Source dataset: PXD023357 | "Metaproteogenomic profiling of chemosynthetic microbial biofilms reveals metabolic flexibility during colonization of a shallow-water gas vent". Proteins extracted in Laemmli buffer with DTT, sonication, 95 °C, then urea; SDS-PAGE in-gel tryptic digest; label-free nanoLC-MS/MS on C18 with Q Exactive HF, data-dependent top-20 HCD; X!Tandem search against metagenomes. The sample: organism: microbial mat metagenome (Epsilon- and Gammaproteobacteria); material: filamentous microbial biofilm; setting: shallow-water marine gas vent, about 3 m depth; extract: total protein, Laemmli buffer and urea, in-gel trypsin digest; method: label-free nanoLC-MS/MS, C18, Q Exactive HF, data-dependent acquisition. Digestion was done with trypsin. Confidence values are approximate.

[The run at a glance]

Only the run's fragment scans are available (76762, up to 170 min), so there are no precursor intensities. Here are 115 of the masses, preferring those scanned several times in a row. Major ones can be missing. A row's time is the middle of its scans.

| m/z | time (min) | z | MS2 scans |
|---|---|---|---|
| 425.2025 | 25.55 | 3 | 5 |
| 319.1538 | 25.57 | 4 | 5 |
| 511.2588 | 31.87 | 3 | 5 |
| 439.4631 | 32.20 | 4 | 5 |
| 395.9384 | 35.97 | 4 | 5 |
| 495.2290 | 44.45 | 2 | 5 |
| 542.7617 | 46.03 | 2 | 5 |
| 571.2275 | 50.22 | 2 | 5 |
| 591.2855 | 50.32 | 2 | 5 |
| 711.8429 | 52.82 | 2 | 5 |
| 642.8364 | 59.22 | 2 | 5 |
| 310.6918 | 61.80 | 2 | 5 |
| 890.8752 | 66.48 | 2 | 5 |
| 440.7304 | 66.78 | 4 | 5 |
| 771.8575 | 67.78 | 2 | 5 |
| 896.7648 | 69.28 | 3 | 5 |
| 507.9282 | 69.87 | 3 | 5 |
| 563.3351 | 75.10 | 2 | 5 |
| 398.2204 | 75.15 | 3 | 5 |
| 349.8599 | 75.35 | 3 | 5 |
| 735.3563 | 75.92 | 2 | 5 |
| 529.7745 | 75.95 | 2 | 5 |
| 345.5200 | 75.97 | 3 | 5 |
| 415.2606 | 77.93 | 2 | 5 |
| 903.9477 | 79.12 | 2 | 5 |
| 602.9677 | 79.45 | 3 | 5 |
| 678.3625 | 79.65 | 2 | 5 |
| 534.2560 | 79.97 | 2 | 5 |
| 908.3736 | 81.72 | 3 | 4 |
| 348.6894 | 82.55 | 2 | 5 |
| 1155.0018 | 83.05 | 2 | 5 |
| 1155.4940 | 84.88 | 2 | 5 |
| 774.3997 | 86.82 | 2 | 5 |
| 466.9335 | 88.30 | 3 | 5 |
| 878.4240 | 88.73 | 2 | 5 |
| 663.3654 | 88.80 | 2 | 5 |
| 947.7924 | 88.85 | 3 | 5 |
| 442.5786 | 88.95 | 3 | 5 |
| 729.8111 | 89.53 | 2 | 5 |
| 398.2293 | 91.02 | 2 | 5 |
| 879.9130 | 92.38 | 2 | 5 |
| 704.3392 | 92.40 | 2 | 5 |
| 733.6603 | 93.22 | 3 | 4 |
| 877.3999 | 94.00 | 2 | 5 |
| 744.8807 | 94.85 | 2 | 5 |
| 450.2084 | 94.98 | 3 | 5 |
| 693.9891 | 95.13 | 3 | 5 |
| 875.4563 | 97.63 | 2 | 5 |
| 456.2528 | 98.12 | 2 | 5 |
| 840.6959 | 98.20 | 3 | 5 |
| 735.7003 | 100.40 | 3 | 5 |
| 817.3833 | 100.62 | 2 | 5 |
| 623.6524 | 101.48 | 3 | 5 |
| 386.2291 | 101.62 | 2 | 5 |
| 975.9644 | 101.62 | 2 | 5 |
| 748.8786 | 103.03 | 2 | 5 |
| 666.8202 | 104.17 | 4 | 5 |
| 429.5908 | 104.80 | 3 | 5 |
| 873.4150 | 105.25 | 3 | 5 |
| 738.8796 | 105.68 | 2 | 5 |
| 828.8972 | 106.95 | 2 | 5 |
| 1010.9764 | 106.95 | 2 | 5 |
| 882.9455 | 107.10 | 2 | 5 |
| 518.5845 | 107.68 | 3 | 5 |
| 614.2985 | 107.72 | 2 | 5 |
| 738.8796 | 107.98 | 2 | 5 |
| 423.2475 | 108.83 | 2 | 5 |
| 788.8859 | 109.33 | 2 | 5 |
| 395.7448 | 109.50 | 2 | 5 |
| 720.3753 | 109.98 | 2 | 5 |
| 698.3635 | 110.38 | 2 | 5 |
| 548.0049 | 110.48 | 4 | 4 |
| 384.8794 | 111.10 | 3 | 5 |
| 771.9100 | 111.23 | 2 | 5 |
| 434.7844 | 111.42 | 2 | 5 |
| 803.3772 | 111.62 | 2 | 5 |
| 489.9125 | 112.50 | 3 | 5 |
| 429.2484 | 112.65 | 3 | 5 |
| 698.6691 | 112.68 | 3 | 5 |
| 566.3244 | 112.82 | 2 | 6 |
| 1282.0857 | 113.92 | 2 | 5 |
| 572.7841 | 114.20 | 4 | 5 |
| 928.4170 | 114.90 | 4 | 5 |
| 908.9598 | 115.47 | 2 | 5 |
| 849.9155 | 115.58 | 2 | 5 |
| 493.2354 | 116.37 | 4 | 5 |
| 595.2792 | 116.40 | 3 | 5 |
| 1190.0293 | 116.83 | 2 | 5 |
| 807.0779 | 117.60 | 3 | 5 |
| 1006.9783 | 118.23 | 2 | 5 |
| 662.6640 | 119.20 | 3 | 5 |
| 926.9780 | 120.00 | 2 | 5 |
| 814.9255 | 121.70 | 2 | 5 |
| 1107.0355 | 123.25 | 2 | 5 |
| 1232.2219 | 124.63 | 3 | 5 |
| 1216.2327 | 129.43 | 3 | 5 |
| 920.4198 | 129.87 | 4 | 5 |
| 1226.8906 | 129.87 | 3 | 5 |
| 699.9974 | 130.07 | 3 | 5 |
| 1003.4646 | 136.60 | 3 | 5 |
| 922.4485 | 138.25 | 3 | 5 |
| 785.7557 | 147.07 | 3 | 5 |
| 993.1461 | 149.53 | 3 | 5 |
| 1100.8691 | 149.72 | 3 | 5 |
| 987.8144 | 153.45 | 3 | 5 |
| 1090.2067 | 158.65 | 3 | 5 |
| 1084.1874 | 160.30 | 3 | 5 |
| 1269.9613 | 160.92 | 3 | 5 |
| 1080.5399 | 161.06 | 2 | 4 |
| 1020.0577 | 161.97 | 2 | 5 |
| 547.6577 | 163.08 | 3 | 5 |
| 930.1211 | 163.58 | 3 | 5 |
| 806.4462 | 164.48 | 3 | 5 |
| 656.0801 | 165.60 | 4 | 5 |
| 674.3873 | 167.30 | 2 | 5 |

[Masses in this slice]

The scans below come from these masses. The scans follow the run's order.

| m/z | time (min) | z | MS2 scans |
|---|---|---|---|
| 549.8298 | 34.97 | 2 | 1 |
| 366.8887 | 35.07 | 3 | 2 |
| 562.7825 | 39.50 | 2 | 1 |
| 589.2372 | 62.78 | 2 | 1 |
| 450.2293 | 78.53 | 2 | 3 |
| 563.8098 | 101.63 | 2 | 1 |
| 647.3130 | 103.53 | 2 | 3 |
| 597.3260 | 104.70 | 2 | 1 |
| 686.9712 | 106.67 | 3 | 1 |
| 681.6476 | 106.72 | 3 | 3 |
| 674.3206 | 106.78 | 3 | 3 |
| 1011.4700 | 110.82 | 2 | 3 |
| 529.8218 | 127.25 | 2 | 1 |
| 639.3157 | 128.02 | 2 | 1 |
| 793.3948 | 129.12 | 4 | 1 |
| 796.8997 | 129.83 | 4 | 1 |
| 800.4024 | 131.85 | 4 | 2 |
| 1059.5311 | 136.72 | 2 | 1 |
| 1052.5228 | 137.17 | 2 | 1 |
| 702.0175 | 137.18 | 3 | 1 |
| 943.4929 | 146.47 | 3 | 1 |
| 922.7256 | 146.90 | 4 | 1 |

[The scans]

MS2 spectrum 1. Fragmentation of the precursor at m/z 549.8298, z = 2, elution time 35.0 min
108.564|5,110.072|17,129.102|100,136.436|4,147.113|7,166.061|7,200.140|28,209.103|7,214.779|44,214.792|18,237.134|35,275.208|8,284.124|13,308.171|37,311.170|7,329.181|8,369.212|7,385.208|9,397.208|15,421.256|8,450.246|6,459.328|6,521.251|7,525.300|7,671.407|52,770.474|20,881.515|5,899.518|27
Assignments:
129.102,y1-H2O
147.113,y1
200.140,b2
275.208,y2
284.124,int PDA
311.170,b3-H2O
329.181,b3
397.208,int PDAI
459.328,y4
525.300,b5
671.407,y6
770.474,y7
881.515,y8-H2O
899.518,y8
Best match: AKEVPDAIKK
Probability: 0.99
Alternatives: n/a

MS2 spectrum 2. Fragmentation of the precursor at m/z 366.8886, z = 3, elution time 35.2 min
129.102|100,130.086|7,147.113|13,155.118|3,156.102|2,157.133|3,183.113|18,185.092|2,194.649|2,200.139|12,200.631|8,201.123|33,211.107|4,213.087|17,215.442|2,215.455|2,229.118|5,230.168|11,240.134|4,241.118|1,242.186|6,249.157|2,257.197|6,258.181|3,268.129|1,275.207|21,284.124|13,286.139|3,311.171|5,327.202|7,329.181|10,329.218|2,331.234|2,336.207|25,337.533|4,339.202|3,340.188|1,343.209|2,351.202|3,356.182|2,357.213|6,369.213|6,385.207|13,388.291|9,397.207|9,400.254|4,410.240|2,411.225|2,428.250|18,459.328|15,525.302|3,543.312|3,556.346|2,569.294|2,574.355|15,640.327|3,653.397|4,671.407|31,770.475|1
Same neutral mass as scan 1, in a different charge state and at about the same time. Shared peaks include scan 1's b2, b3, b5, y1, y2, y4, y6 and y7.
Assignments:
129.102,y1-H2O
130.086,y1-NH3
147.113,y1
183.113,b2-NH3
185.092,int PD-CO
194.649,y3^2
200.139,b2
201.123,int EV-CO
211.107,int EV-H2O
213.087,int PD
229.118,int EV
230.168,y4^2
242.186,int IK
257.197,y2-H2O
258.181,y2-NH3
275.207,y2
284.124,int PDA
311.171,b3-H2O
327.202,y6-H2O^2
329.181,b3
336.207,y6^2
339.202,int KEV-H2O
343.209,y9^3
356.182,b7^2
357.213,int KEV
388.291,y3
397.207,int PDAI
400.254,a4
410.240,b4-H2O
411.225,b4-NH3
428.250,b4
459.328,y4
525.302,b5
556.346,y5-H2O
574.355,y5
640.327,b6
653.397,y6-H2O
671.407,y6
770.475,y7
Best match: AKEVPDAIKK
Probability: 0.99
Alternatives: n/a

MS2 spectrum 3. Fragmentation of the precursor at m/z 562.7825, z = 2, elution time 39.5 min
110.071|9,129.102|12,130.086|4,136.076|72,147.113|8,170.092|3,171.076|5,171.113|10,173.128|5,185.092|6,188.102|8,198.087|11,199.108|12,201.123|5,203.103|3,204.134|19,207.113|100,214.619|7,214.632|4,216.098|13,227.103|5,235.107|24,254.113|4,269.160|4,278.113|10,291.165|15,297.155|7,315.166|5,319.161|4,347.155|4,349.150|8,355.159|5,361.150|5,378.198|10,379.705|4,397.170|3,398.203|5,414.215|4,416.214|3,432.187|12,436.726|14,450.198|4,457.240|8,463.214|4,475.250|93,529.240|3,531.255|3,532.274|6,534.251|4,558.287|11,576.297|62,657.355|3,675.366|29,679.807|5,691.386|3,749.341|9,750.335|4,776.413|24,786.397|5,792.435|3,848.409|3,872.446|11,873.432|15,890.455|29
Assignments:
129.102,y1-H2O
130.086,y1-NH3
136.076,imm. Y
147.113,y1
171.113,int TP-CO
173.128,int TV-CO
185.092,int PS
188.102,int NT-CO
198.087,int NT-H2O
199.108,int TP
201.123,int TV
204.134,y2
207.113,a2
216.098,int NT
235.107,b2
278.113,int YN
291.165,y3
297.155,int NTV-H2O
315.166,int NTV
349.150,b3
378.198,y4
379.705,y8-H2O^2
416.214,int NTVT
432.187,b4-H2O
436.726,y9-H2O^2
450.198,b4
457.240,y5-H2O
475.250,y5
531.255,b5-H2O
558.287,y6-H2O
576.297,y6
657.355,y7-H2O
675.366,y7
776.413,y8
872.446,y9-H2O
873.432,y9-NH3
890.455,y9
Best match: AYNTVTPSSGK
Probability: 0.99
Alternatives: n/a

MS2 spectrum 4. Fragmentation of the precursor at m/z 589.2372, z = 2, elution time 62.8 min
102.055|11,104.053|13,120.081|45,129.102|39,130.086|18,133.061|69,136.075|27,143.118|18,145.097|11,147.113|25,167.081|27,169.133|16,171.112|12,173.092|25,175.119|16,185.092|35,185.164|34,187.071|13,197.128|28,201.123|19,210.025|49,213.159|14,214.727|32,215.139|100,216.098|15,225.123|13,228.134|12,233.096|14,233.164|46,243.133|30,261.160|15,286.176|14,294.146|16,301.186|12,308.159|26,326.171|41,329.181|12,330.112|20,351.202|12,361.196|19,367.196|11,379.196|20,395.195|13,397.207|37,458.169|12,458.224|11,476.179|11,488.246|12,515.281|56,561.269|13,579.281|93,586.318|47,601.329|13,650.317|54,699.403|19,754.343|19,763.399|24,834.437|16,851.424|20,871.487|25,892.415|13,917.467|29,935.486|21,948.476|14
Assignments: nothing assigned
Best match: unidentified
Several fragments fit a peptide of similar m/z: EITALAPSTM[+15.9949]K [z=2] - y1 147.113, b2 243.133, y2 294.146, y3 395.195, y5 579.281, y6 650.317, y7 763.399, y8 834.437, y9 935.486

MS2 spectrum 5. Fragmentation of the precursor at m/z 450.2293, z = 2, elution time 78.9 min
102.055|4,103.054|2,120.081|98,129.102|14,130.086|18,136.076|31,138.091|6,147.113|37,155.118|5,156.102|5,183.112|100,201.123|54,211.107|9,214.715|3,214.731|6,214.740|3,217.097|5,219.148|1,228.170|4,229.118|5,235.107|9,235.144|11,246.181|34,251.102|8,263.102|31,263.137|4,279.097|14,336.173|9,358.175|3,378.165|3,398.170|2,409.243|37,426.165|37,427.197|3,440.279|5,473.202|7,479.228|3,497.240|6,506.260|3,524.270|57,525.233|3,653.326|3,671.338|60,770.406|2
Assignments:
102.055,a1
120.081,imm. F
129.102,y1-H2O
130.086,y1-NH3
136.076,imm. Y
147.113,y1
201.123,a2
211.107,b2-H2O
228.170,y2-H2O
229.118,b2
235.107,int FD-CO
235.144,int YV-CO
246.181,y2
251.102,int DY-CO
263.102,int FD
263.137,int YV
279.097,int DY
336.173,y5^2
358.175,b3-H2O
378.165,int DYV
409.243,y3
426.165,int FDY
473.202,b4-H2O
506.260,y4-H2O
524.270,y4
525.233,int VFDY
653.326,y5-H2O
671.338,y5
770.406,y6
Best match: EVFDYVK
Probability: 0.98
Alternatives: n/a

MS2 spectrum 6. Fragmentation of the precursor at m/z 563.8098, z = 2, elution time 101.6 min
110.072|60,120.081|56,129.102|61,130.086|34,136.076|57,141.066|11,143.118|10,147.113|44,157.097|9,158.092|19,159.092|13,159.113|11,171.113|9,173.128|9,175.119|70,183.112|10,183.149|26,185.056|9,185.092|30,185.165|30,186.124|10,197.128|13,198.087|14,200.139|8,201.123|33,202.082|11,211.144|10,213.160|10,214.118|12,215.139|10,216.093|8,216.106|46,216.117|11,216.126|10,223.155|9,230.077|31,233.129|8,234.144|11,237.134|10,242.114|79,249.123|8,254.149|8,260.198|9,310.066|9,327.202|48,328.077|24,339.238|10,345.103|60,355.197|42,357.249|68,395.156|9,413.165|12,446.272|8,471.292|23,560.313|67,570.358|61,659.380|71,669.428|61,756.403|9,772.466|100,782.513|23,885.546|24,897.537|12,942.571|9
Assignments:
129.102,y1-H2O
130.086,y1-NH3
147.113,y1
202.082,a2
230.077,b2
260.198,y2
328.077,b3-NH3
339.238,y3-H2O
345.103,b3
357.249,y3
471.292,y4
570.358,y5
669.428,y6
782.513,y7
897.537,y8
Best match: DNDLVVNPLK
Probability: 0.99
Alternatives: n/a

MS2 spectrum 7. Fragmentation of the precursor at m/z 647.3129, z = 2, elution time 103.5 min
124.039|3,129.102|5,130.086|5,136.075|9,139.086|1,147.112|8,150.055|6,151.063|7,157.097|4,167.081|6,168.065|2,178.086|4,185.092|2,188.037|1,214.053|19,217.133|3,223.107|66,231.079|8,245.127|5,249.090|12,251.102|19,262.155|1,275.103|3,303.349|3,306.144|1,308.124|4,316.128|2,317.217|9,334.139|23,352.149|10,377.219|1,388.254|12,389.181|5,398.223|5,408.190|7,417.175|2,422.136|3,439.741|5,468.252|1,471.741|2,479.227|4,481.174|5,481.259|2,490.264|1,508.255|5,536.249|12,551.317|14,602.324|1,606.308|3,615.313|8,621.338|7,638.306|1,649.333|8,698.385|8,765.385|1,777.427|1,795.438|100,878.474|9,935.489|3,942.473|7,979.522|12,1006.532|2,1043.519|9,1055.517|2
Assignments:
129.102,y1-H2O
130.086,y1-NH3
136.075,imm. Y
147.112,y1
217.133,int PF-CO
223.107,a2
231.079,int TM[+15.9949]-H2O
245.127,int PF
249.090,int TM[+15.9949]
251.102,b2
317.217,y3
334.139,b3-H2O
352.149,b3
388.254,y4
398.223,y7^2
408.190,int PFY
439.741,y8-CH4SO^2
471.741,y8^2
479.227,int PFYA
481.174,b4-H2O
536.249,int PFYAG
551.317,y5
615.313,precursor-CH4SO^2
638.306,precursor-H2O^2
649.333,int PFYAGI
698.385,y6
795.438,y7
942.473,y8
979.522,y9-CH4SO
1043.519,y9
Best match: SYTM[+15.9949]PFYAGIK
Probability: 0.99
Alternatives: n/a
Probable second peptide in the scan: TSVAGLYAAGDLR [z=2] - y6 602.324, y7 765.385, y8 878.474, y9 935.489, y10 1006.532

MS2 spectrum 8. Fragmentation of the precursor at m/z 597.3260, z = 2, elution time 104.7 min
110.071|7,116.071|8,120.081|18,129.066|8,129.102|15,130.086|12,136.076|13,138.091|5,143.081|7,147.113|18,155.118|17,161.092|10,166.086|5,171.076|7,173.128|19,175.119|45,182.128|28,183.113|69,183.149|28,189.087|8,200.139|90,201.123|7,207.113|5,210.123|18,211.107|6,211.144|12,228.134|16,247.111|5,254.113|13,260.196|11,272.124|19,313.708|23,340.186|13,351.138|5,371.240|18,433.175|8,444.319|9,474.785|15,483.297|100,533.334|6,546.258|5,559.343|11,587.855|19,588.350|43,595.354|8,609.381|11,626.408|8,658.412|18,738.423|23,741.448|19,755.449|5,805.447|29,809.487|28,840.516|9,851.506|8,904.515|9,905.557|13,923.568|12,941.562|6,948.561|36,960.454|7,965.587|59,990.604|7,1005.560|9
Assignments:
129.102,y1-H2O
130.086,y1-NH3
147.113,y1
161.092,a2
171.076,b2-H2O
189.087,b2
260.196,y2
272.124,b3-H2O
444.319,y4
559.343,y5
658.412,y6
741.448,y7-CH4SO
805.447,y7
840.516,y8-CH4SO
904.515,y8
941.562,y9-CH4SO
1005.560,y9
Best match: STTVM[+15.9949]VDAILK
Probability: 0.90
Alternatives: n/a

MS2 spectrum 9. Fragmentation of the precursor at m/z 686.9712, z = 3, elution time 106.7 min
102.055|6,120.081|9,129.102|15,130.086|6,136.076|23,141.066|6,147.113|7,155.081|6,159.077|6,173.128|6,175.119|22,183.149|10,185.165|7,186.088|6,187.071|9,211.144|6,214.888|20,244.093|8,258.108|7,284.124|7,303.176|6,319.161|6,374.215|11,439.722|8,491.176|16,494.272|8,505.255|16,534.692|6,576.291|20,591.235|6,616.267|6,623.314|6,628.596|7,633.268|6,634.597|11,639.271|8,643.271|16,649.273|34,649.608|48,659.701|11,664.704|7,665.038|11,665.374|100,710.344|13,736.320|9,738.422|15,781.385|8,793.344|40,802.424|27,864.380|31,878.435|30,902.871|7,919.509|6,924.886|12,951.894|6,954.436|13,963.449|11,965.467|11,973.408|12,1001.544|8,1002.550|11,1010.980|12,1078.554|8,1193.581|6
Assignments:
102.055,imm. E
120.081,imm. F
175.119,y1
183.149,a2
211.144,b2
439.722,y8^2
494.272,y4
623.314,y5
649.273,y18^3
649.608,y18^3+i
710.344,y6
781.385,y7
878.435,y8
924.886,y17^2
965.467,y9
973.408,y18^2
1078.554,y10
1193.581,y11
Best match: IPGETNTDDLSPASEAFTR with a potassium ion in place of a proton (+37.956 Da) (unlocalised)
Probability: 0.90
Alternatives: n/a

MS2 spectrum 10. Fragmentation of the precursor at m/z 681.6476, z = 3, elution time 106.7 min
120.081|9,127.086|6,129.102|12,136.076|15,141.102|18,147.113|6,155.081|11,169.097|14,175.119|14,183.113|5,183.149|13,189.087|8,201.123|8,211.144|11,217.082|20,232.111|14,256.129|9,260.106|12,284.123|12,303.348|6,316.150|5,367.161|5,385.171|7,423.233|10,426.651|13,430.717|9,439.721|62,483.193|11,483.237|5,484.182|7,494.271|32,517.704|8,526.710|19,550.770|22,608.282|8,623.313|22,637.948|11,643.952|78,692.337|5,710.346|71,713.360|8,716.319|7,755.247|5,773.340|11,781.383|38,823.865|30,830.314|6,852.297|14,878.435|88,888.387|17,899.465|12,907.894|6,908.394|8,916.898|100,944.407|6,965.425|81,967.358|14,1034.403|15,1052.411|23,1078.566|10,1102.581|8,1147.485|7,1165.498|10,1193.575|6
Relative to scan 9, this peptide measures about 15.97 Da lighter. Recurring here: that scan's b2, y1, y4, y5, y6, y7, y8 and y8^2. Shifted by that mass, divided by the ion's charge: that scan's y17^2 to 916.898, y18^2 to 965.425, y18^3 to 643.952.
Assignments:
120.081,imm. F
127.086,int PG-CO
141.102,int PA-CO
155.081,int PG
169.097,int PA
175.119,y1
183.113,int LS-H2O
183.149,a2
189.087,int TD-CO
201.123,int LS
211.144,b2
217.082,int TD
256.129,int SPA
284.123,int PGE
385.171,int PGET
423.233,y3
430.717,y8-H2O^2
439.721,y8^2
483.237,y9^2
494.271,y4
608.282,y11^2
623.313,y5
643.952,y18^3
692.337,y6-H2O
710.346,y6
716.319,y13^2
773.340,y14^2
781.383,y7
823.865,y15^2
878.435,y8
888.387,y16^2
907.894,y17-H2O^2
908.394,y17-H2O^2+i
916.898,y17^2
965.425,y18^2
1147.485,b11-H2O
1165.498,b11
Best match: IPGETNTDDLSPASEAFTR and a sodium ion in place of a proton (+21.982 Da), position not fixed by the fragments
Probability: 0.90
Alternatives: n/a

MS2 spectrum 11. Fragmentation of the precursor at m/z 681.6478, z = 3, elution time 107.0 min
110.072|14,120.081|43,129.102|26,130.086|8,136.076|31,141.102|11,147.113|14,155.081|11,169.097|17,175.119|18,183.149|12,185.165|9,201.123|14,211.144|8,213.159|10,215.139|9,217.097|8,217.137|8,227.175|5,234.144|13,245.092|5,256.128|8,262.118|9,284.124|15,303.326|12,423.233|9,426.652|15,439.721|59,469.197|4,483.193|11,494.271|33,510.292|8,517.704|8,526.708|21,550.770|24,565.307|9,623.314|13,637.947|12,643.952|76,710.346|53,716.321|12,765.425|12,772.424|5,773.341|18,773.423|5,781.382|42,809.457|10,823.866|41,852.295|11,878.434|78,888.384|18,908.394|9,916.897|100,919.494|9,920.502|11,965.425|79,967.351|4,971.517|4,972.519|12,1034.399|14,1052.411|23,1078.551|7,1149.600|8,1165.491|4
Same precursor as scan 10 and at about the same time. A modification may sit on another residue here, which would move the fragments between the two sites. Recurring here: scan 10's y8^2, y13^2, y14^2, y15^2, y16^2, y17^2, y18^2 and y18^3.
Assignments:
120.081,imm. F
141.102,int PA-CO
155.081,int PG
169.097,int PA
175.119,y1
183.149,a2
201.123,int LS
211.144,b2
256.128,int SPA
284.124,int PGE
423.233,y3
439.721,y8^2
494.271,y4
623.314,y5
643.952,y18^3
710.346,y6
716.321,y13^2
773.341,y14^2
781.382,y7
823.866,y15^2
878.434,y8
888.384,y16^2
916.897,y17^2
965.425,y18^2
1078.551,y10
1165.491,b11
Best match: IPGETNTDDLSPASEAFTR, carrying a sodium ion in place of a proton (+21.982 Da) at an undetermined site
Probability: 0.75
Alternatives: IPGETNTDDSLPASEAFTR with a sodium ion in place of a proton (+21.982 Da) (unlocalised) [0.15]
The peaks leave doubt about the order of one residue pair.

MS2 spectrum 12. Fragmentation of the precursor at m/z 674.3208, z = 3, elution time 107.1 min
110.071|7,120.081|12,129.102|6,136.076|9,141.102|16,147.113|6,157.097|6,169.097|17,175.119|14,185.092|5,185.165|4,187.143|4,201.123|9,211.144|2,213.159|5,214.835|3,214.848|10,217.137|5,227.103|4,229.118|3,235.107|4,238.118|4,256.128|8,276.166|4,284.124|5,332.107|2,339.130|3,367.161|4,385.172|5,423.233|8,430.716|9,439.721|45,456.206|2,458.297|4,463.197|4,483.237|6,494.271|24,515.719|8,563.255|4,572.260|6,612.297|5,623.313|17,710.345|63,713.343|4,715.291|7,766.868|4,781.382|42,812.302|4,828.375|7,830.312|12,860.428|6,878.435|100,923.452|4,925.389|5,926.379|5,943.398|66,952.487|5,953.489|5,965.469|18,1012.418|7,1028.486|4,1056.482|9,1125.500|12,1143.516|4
Relative to scan 10, this peptide measures about 21.98 Da lighter. The peaks in common include that scan's y3, y4, y5, y6, y7, y8, y8^2 and y9^2. Shifted by that mass: scan 10's b11 to 1143.516.
Assignments:
120.081,imm. F
141.102,int PA-CO
157.097,int SP-CO
169.097,int PA
175.119,y1
185.092,int SP
201.123,int LS
211.144,b2
229.118,int DL
238.118,int SPA-H2O
256.128,int SPA
276.166,y2
284.124,int PGE
332.107,int TDD
385.172,int PGET
423.233,y3
430.716,y8-H2O^2
439.721,y8^2
456.206,int PASEA
483.237,y9^2
494.271,y4
612.297,b6
623.313,y5
710.345,y6
713.343,b7
781.382,y7
828.375,b8
860.428,y8-H2O
878.435,y8
925.389,b9-H2O
926.379,b9-NH3
943.398,b9
965.469,y9
1028.486,a10
1056.482,b10
1125.500,b11-H2O
1143.516,b11
Best match: IPGETNTDDLSPASEAFTR
Probability: 0.99
Alternatives: n/a

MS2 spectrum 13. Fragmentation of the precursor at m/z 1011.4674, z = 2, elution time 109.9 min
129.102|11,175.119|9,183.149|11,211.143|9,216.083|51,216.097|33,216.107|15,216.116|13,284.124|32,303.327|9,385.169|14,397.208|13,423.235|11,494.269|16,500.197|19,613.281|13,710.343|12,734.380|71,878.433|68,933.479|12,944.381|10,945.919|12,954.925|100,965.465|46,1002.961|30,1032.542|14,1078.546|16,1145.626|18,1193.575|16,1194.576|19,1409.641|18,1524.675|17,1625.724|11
Against scan 12, this peptide measures about 0.98 Da heavier. Shared peaks include that scan's b2, y1, y3, y4, y6, y8 and y9. Moved by the same mass: scan 12's b6 to 613.281, b9 to 944.381.
Assignments:
175.119,y1
183.149,a2
211.143,b2
284.124,int PGE
385.169,int PGET
397.208,b4
423.235,y3
494.269,y4
500.197,int PGETN[+0.9840]
613.281,b6
710.343,y6
878.433,y8
944.381,b9
945.919,y18-H2O^2
954.925,y18^2
965.465,y9
1002.961,precursor-NH3^2
1078.546,y10
1193.575,y11
1194.576,y11+i
1409.641,y13
1524.675,y14
1625.724,y15
Best match: IPGETN[+0.9840]TDDLSPASEAFTR
Probability: 0.99
Alternatives: n/a

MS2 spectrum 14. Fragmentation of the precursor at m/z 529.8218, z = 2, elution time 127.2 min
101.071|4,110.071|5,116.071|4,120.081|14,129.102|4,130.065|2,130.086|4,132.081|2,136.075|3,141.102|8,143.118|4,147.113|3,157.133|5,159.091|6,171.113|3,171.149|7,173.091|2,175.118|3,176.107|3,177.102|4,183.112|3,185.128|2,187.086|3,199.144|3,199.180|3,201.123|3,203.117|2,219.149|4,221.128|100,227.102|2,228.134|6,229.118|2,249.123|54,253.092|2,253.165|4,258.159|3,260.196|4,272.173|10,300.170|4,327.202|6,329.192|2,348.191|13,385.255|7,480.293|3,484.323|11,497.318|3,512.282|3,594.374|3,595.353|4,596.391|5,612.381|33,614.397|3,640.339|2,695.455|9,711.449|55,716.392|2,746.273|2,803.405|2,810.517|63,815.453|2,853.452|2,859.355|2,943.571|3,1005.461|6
Assignments:
101.071,imm. Q
116.071,y1
120.081,imm. F
171.149,int VV-CO
199.144,int VV
221.128,a2
228.134,int VQ
249.123,b2
272.173,y2
327.202,int VVQ
348.191,b3
385.255,y3
484.323,y4
497.318,int QVLR
595.353,y5-NH3
612.381,y5
711.449,y6
810.517,y7
943.571,b8
Best match: TFVVQVLRP
Probability: 0.99
Alternatives: n/a
Probable second peptide in the scan: LWVALSDYQHDLK [z=3] - y1 147.113, y2 260.196, b2 300.170, y4 512.282, y5 640.339, y6 803.405, y8 1005.461

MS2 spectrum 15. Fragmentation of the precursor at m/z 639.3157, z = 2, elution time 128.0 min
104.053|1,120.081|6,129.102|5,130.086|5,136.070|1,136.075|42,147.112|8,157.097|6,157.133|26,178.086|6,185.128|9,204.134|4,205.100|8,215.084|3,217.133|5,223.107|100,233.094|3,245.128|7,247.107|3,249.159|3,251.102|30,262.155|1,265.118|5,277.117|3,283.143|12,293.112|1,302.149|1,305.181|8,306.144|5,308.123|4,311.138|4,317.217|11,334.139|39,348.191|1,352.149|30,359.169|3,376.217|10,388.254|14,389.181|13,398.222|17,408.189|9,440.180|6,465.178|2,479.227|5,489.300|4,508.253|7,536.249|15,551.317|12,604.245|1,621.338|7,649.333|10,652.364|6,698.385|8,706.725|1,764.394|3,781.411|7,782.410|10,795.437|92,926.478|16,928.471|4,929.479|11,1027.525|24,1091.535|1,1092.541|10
Relative to scan 7, this peptide measures about 15.99 Da lighter. The peaks in common include scan 7's b3, y1, y3, y4, y5, y6, y7 and y7^2. Moved by the same mass: that scan's y8 to 926.478, y9 to 1027.525.
Assignments:
104.053,imm. M
120.081,imm. F
129.102,y1-H2O
130.086,y1-NH3
136.075,imm. Y
147.112,y1
217.133,int PF-CO
223.107,a2
233.094,b2-H2O
245.128,int PF
247.107,int YT-H2O
251.102,b2
265.118,int YT
283.143,int FY-CO
311.138,int FY
317.217,y3
334.139,b3-H2O
352.149,b3
388.254,y4
398.222,y7^2
408.189,int PFY
465.178,b4-H2O
479.227,int PFYA
536.249,int PFYAG
551.317,y5
649.333,int PFYAGI
698.385,y6
795.437,y7
926.478,y8
1027.525,y9
Best match: SYTMPFYAGIK
Probability: 0.99
Alternatives: n/a
Probable second peptide in the scan: AIYFEYIATGK [z=2] - b2 185.128, y2 204.134, y3 305.181, b3 348.191, y4 376.217, y5 489.300, y6 652.364, y7 781.411, y8 928.471, y9 1091.535

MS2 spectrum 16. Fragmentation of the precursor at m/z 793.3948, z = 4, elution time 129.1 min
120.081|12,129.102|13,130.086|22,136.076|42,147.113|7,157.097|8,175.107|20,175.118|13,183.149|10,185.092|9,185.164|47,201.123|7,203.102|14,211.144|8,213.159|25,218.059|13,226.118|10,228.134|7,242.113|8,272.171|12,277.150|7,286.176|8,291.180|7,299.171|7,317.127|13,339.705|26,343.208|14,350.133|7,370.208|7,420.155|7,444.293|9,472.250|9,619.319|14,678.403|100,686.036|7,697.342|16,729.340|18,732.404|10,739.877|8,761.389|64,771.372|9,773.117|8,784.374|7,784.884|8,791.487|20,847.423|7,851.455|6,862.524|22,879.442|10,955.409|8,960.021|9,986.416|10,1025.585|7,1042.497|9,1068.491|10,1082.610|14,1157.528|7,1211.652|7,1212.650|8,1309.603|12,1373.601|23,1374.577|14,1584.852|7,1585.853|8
Assignments:
136.076,imm. Y
175.107,a2
175.118,y1
185.092,b2-H2O
203.102,b2
242.113,b3-H2O
291.180,y5^2
317.127,int GC[+57.0215]V
339.705,y6^2
350.133,int YEG
420.155,b4
444.293,y4
678.403,y6
791.487,y7
862.524,y8
1025.585,y9
1082.610,y10
1211.652,y11
1212.650,y11+i
1584.852,y14
1585.853,y14+i
Best match: TTGC[+57.0215]VLDSGDGVSHTVPIYEGYALPHAVVR
Probability: 0.90
Alternatives: n/a

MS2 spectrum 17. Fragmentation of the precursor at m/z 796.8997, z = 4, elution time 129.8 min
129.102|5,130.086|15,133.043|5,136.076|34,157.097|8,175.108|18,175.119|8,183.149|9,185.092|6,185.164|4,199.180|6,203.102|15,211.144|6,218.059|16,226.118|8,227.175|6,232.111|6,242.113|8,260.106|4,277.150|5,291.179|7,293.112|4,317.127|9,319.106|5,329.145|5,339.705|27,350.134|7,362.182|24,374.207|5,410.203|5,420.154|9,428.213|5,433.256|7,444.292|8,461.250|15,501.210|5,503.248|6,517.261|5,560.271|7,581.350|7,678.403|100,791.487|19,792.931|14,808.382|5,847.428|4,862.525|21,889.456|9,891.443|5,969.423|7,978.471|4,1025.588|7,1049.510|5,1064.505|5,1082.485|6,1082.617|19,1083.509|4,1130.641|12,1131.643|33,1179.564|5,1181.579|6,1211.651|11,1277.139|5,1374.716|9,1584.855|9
Assignments: nothing assigned
Best match: unknown

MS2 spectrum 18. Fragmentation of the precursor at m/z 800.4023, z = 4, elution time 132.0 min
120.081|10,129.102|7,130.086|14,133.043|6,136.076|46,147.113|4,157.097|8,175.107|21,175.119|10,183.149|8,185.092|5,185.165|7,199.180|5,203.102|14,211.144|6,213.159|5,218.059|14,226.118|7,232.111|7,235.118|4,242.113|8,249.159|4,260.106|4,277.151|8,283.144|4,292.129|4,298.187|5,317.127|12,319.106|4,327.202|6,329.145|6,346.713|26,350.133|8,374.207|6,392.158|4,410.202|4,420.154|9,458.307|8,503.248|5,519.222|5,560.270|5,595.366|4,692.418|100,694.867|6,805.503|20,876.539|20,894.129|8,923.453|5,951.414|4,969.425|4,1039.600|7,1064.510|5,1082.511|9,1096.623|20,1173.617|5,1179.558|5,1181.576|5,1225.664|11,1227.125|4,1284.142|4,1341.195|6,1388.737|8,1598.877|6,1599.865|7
Assignments: nothing assigned
Best match: no reliable match

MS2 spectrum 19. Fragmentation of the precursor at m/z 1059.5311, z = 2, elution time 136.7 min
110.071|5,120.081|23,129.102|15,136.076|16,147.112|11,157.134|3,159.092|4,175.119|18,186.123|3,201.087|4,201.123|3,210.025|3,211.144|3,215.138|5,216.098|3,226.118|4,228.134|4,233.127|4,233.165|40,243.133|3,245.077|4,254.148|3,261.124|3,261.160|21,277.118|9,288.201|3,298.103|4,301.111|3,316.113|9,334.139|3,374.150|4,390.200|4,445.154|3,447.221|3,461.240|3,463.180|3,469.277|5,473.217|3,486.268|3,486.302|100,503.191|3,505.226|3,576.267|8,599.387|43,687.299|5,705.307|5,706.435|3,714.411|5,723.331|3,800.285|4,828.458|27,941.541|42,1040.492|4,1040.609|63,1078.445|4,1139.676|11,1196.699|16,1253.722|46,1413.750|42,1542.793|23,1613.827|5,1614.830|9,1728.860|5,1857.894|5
Assignments: nothing assigned
Best match: no peptide assigned

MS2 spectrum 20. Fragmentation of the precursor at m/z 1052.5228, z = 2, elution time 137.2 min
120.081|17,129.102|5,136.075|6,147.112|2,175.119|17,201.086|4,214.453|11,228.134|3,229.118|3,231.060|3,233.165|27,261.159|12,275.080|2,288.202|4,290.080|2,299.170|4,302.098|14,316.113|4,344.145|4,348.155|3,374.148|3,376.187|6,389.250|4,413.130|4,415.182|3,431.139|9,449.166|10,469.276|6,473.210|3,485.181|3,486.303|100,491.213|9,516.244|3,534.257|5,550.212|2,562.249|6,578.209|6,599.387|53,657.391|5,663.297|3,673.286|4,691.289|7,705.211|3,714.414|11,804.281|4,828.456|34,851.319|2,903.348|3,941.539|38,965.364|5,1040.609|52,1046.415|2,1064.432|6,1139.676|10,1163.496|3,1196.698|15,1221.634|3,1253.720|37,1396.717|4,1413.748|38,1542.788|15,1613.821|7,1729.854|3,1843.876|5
Assignments:
120.081,imm. F
175.119,y1
201.086,int AE
228.134,int IN
229.118,int ID
231.060,int DD
233.165,a2
261.159,b2
275.080,int C[+57.0215]GG
288.202,y2
290.080,int EC[+57.0215]
302.098,int DDA
316.113,int DAE
344.145,int IDD
374.148,int C[+57.0215]GGV
376.187,b3
389.250,y3
415.182,int IDDA
431.139,int DDAE
469.276,y4-NH3
486.303,y4
491.213,b4
534.257,a5
562.249,b5
599.387,y5
663.297,a6
673.286,b6-H2O
691.289,b6
714.414,y6
828.456,y7
851.319,b7
941.539,y8
965.364,b9
1040.609,y9
1046.415,b10-H2O
1064.432,b10
1139.676,y10
1163.496,b11
1196.698,y11
1253.720,y12
1396.717,y13-NH3
1413.748,y13
1542.788,y14
1613.821,y15
1843.876,y17
Best match: FIDDAEC[+57.0215]GGVVINDIPTLR
Probability: 0.99
Alternatives: n/a

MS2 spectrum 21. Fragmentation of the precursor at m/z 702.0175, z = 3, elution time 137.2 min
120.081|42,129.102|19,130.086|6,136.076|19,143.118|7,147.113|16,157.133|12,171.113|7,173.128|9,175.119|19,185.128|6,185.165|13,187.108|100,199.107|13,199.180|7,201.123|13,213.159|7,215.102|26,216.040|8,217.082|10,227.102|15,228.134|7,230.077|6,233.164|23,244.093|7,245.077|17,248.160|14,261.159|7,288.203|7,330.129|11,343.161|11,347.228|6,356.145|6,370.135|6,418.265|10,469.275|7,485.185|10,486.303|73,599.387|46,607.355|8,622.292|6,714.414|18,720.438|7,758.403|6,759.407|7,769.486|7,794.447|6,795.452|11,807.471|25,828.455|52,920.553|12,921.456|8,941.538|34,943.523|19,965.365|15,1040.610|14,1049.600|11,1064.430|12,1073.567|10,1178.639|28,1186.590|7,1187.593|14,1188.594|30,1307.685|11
Same neutral mass as scan 20, in a different charge state and at about the same time. Recurring here: scan 20's y1, y2, y4, y5, y6, y7, y8 and y9.
Assignments:
120.081,imm. F
175.119,y1
233.164,a2
261.159,b2
288.203,y2
343.161,int IND
469.275,y4-NH3
486.303,y4
599.387,y5
714.414,y6
828.455,y7
941.538,y8
965.365,b9
1040.610,y9
1064.430,b10
Best match: FIDDAEC[+57.0215]GGVVINDIPTLR
Probability: 0.80
Alternatives: FIEDADC[+57.0215]GGVVINDIPTLR [0.20]
The evidence is split between these peptides.

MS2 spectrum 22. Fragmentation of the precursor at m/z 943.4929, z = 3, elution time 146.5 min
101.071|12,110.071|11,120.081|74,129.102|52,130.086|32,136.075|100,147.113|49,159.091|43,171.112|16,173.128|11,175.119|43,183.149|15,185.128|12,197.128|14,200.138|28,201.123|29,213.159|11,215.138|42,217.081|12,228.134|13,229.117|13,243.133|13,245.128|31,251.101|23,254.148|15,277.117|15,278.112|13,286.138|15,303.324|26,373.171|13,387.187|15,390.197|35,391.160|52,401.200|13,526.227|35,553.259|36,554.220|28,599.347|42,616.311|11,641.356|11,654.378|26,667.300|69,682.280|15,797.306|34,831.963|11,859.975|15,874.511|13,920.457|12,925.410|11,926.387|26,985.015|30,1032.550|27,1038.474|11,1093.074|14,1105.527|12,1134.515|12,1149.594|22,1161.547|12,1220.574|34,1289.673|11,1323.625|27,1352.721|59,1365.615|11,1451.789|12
Assignments:
120.081,imm. F
129.102,y1-H2O
130.086,y1-NH3
136.075,imm. Y
147.113,y1
197.128,b2-H2O
215.138,b2
254.148,b3-H2O
286.138,int GEV
387.187,int TGEV
401.200,b4
599.347,y6
859.975,y16^2
874.511,y8
985.015,y18^2
1032.550,y19-H2O^2
1352.721,y12
1451.789,y13
Best match: ITGEVMDIYSGPLVTTFEFKPAANVK at M+1
Probability: 0.90
Alternatives: n/a

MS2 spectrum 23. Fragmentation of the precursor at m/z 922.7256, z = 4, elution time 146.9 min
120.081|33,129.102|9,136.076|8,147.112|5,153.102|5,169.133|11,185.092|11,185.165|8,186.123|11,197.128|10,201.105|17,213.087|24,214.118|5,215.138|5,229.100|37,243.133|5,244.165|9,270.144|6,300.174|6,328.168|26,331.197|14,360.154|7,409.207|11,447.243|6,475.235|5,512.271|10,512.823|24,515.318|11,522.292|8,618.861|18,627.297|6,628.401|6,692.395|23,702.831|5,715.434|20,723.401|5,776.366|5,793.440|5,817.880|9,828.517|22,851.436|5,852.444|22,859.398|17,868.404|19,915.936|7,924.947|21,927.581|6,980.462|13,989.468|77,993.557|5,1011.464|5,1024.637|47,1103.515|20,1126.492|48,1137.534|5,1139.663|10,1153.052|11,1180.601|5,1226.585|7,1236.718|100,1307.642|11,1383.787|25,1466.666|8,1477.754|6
Assignments:
120.081,imm. F
129.102,y1-H2O
147.112,y1
169.133,int PV-CO
185.092,int DP-CO
186.123,a2
197.128,int PV
201.105,int PM-CO
213.087,int DP
214.118,b2
215.138,int TL
229.100,int PM
243.133,int LE
244.165,y2
270.144,int PAT
328.168,int PMV
360.154,int FPD
409.207,int PDPV
475.235,int PMVF
512.271,int PATLE
512.823,y10^2
515.318,y5
522.292,int PDPVI
618.861,y12^2
628.401,y6
692.395,y13^2
715.434,y7
817.880,b15^2
828.517,y8
851.436,b8
859.398,b16-H2O^2
868.404,b16^2
915.936,b17-H2O^2
924.947,b17^2
927.581,y9
980.462,b18-H2O^2
989.468,b18^2
1011.464,b9
1024.637,y10
1103.515,b20^2
1126.492,b10
1139.663,y11
1153.052,b21^2
1226.585,b22^2
1236.718,y12
1383.787,y13
1466.666,b13
Best match: NVQTGHTLC[+57.0215]DPDKPATLEPMVFPDPVISIAVTPK
Probability: 0.99
Alternatives: n/a

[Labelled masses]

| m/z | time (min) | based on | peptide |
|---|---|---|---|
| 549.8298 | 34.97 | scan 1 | AKEVPDAIKK |
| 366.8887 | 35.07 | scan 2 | AKEVPDAIKK |
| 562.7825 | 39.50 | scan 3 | AYNTVTPSSGK |
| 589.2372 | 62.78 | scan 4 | unassigned |
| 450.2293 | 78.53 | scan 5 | EVFDYVK |
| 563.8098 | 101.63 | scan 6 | DNDLVVNPLK |
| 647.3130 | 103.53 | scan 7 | SYTM[+15.9949]PFYAGIK |
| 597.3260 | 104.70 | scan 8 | STTVM[+15.9949]VDAILK |
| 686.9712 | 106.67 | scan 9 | IPGETNTDDLSPASEAFTR and a potassium ion in place of a proton (+37.956 Da), position not fixed by the fragments |
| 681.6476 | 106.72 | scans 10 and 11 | IPGETNTDDLSPASEAFTR with a sodium ion in place of a proton (+21.982 Da); the site is not settled |
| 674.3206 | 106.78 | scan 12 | IPGETNTDDLSPASEAFTR |
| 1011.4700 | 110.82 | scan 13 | IPGETN[+0.9840]TDDLSPASEAFTR |
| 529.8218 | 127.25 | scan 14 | TFVVQVLRP |
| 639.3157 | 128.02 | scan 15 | SYTMPFYAGIK |
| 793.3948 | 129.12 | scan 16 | TTGC[+57.0215]VLDSGDGVSHTVPIYEGYALPHAVVR |
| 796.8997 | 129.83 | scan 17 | unassigned |
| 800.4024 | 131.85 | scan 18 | unassigned |
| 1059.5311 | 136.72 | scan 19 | unassigned |
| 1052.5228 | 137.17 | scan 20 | FIDDAEC[+57.0215]GGVVINDIPTLR |
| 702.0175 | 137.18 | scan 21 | FIDDAEC[+57.0215]GGVVINDIPTLR (uncertain) |
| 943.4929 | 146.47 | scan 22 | ITGEVMDIYSGPLVTTFEFKPAANVK at M+1 |
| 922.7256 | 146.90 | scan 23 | NVQTGHTLC[+57.0215]DPDKPATLEPMVFPDPVISIAVTPK |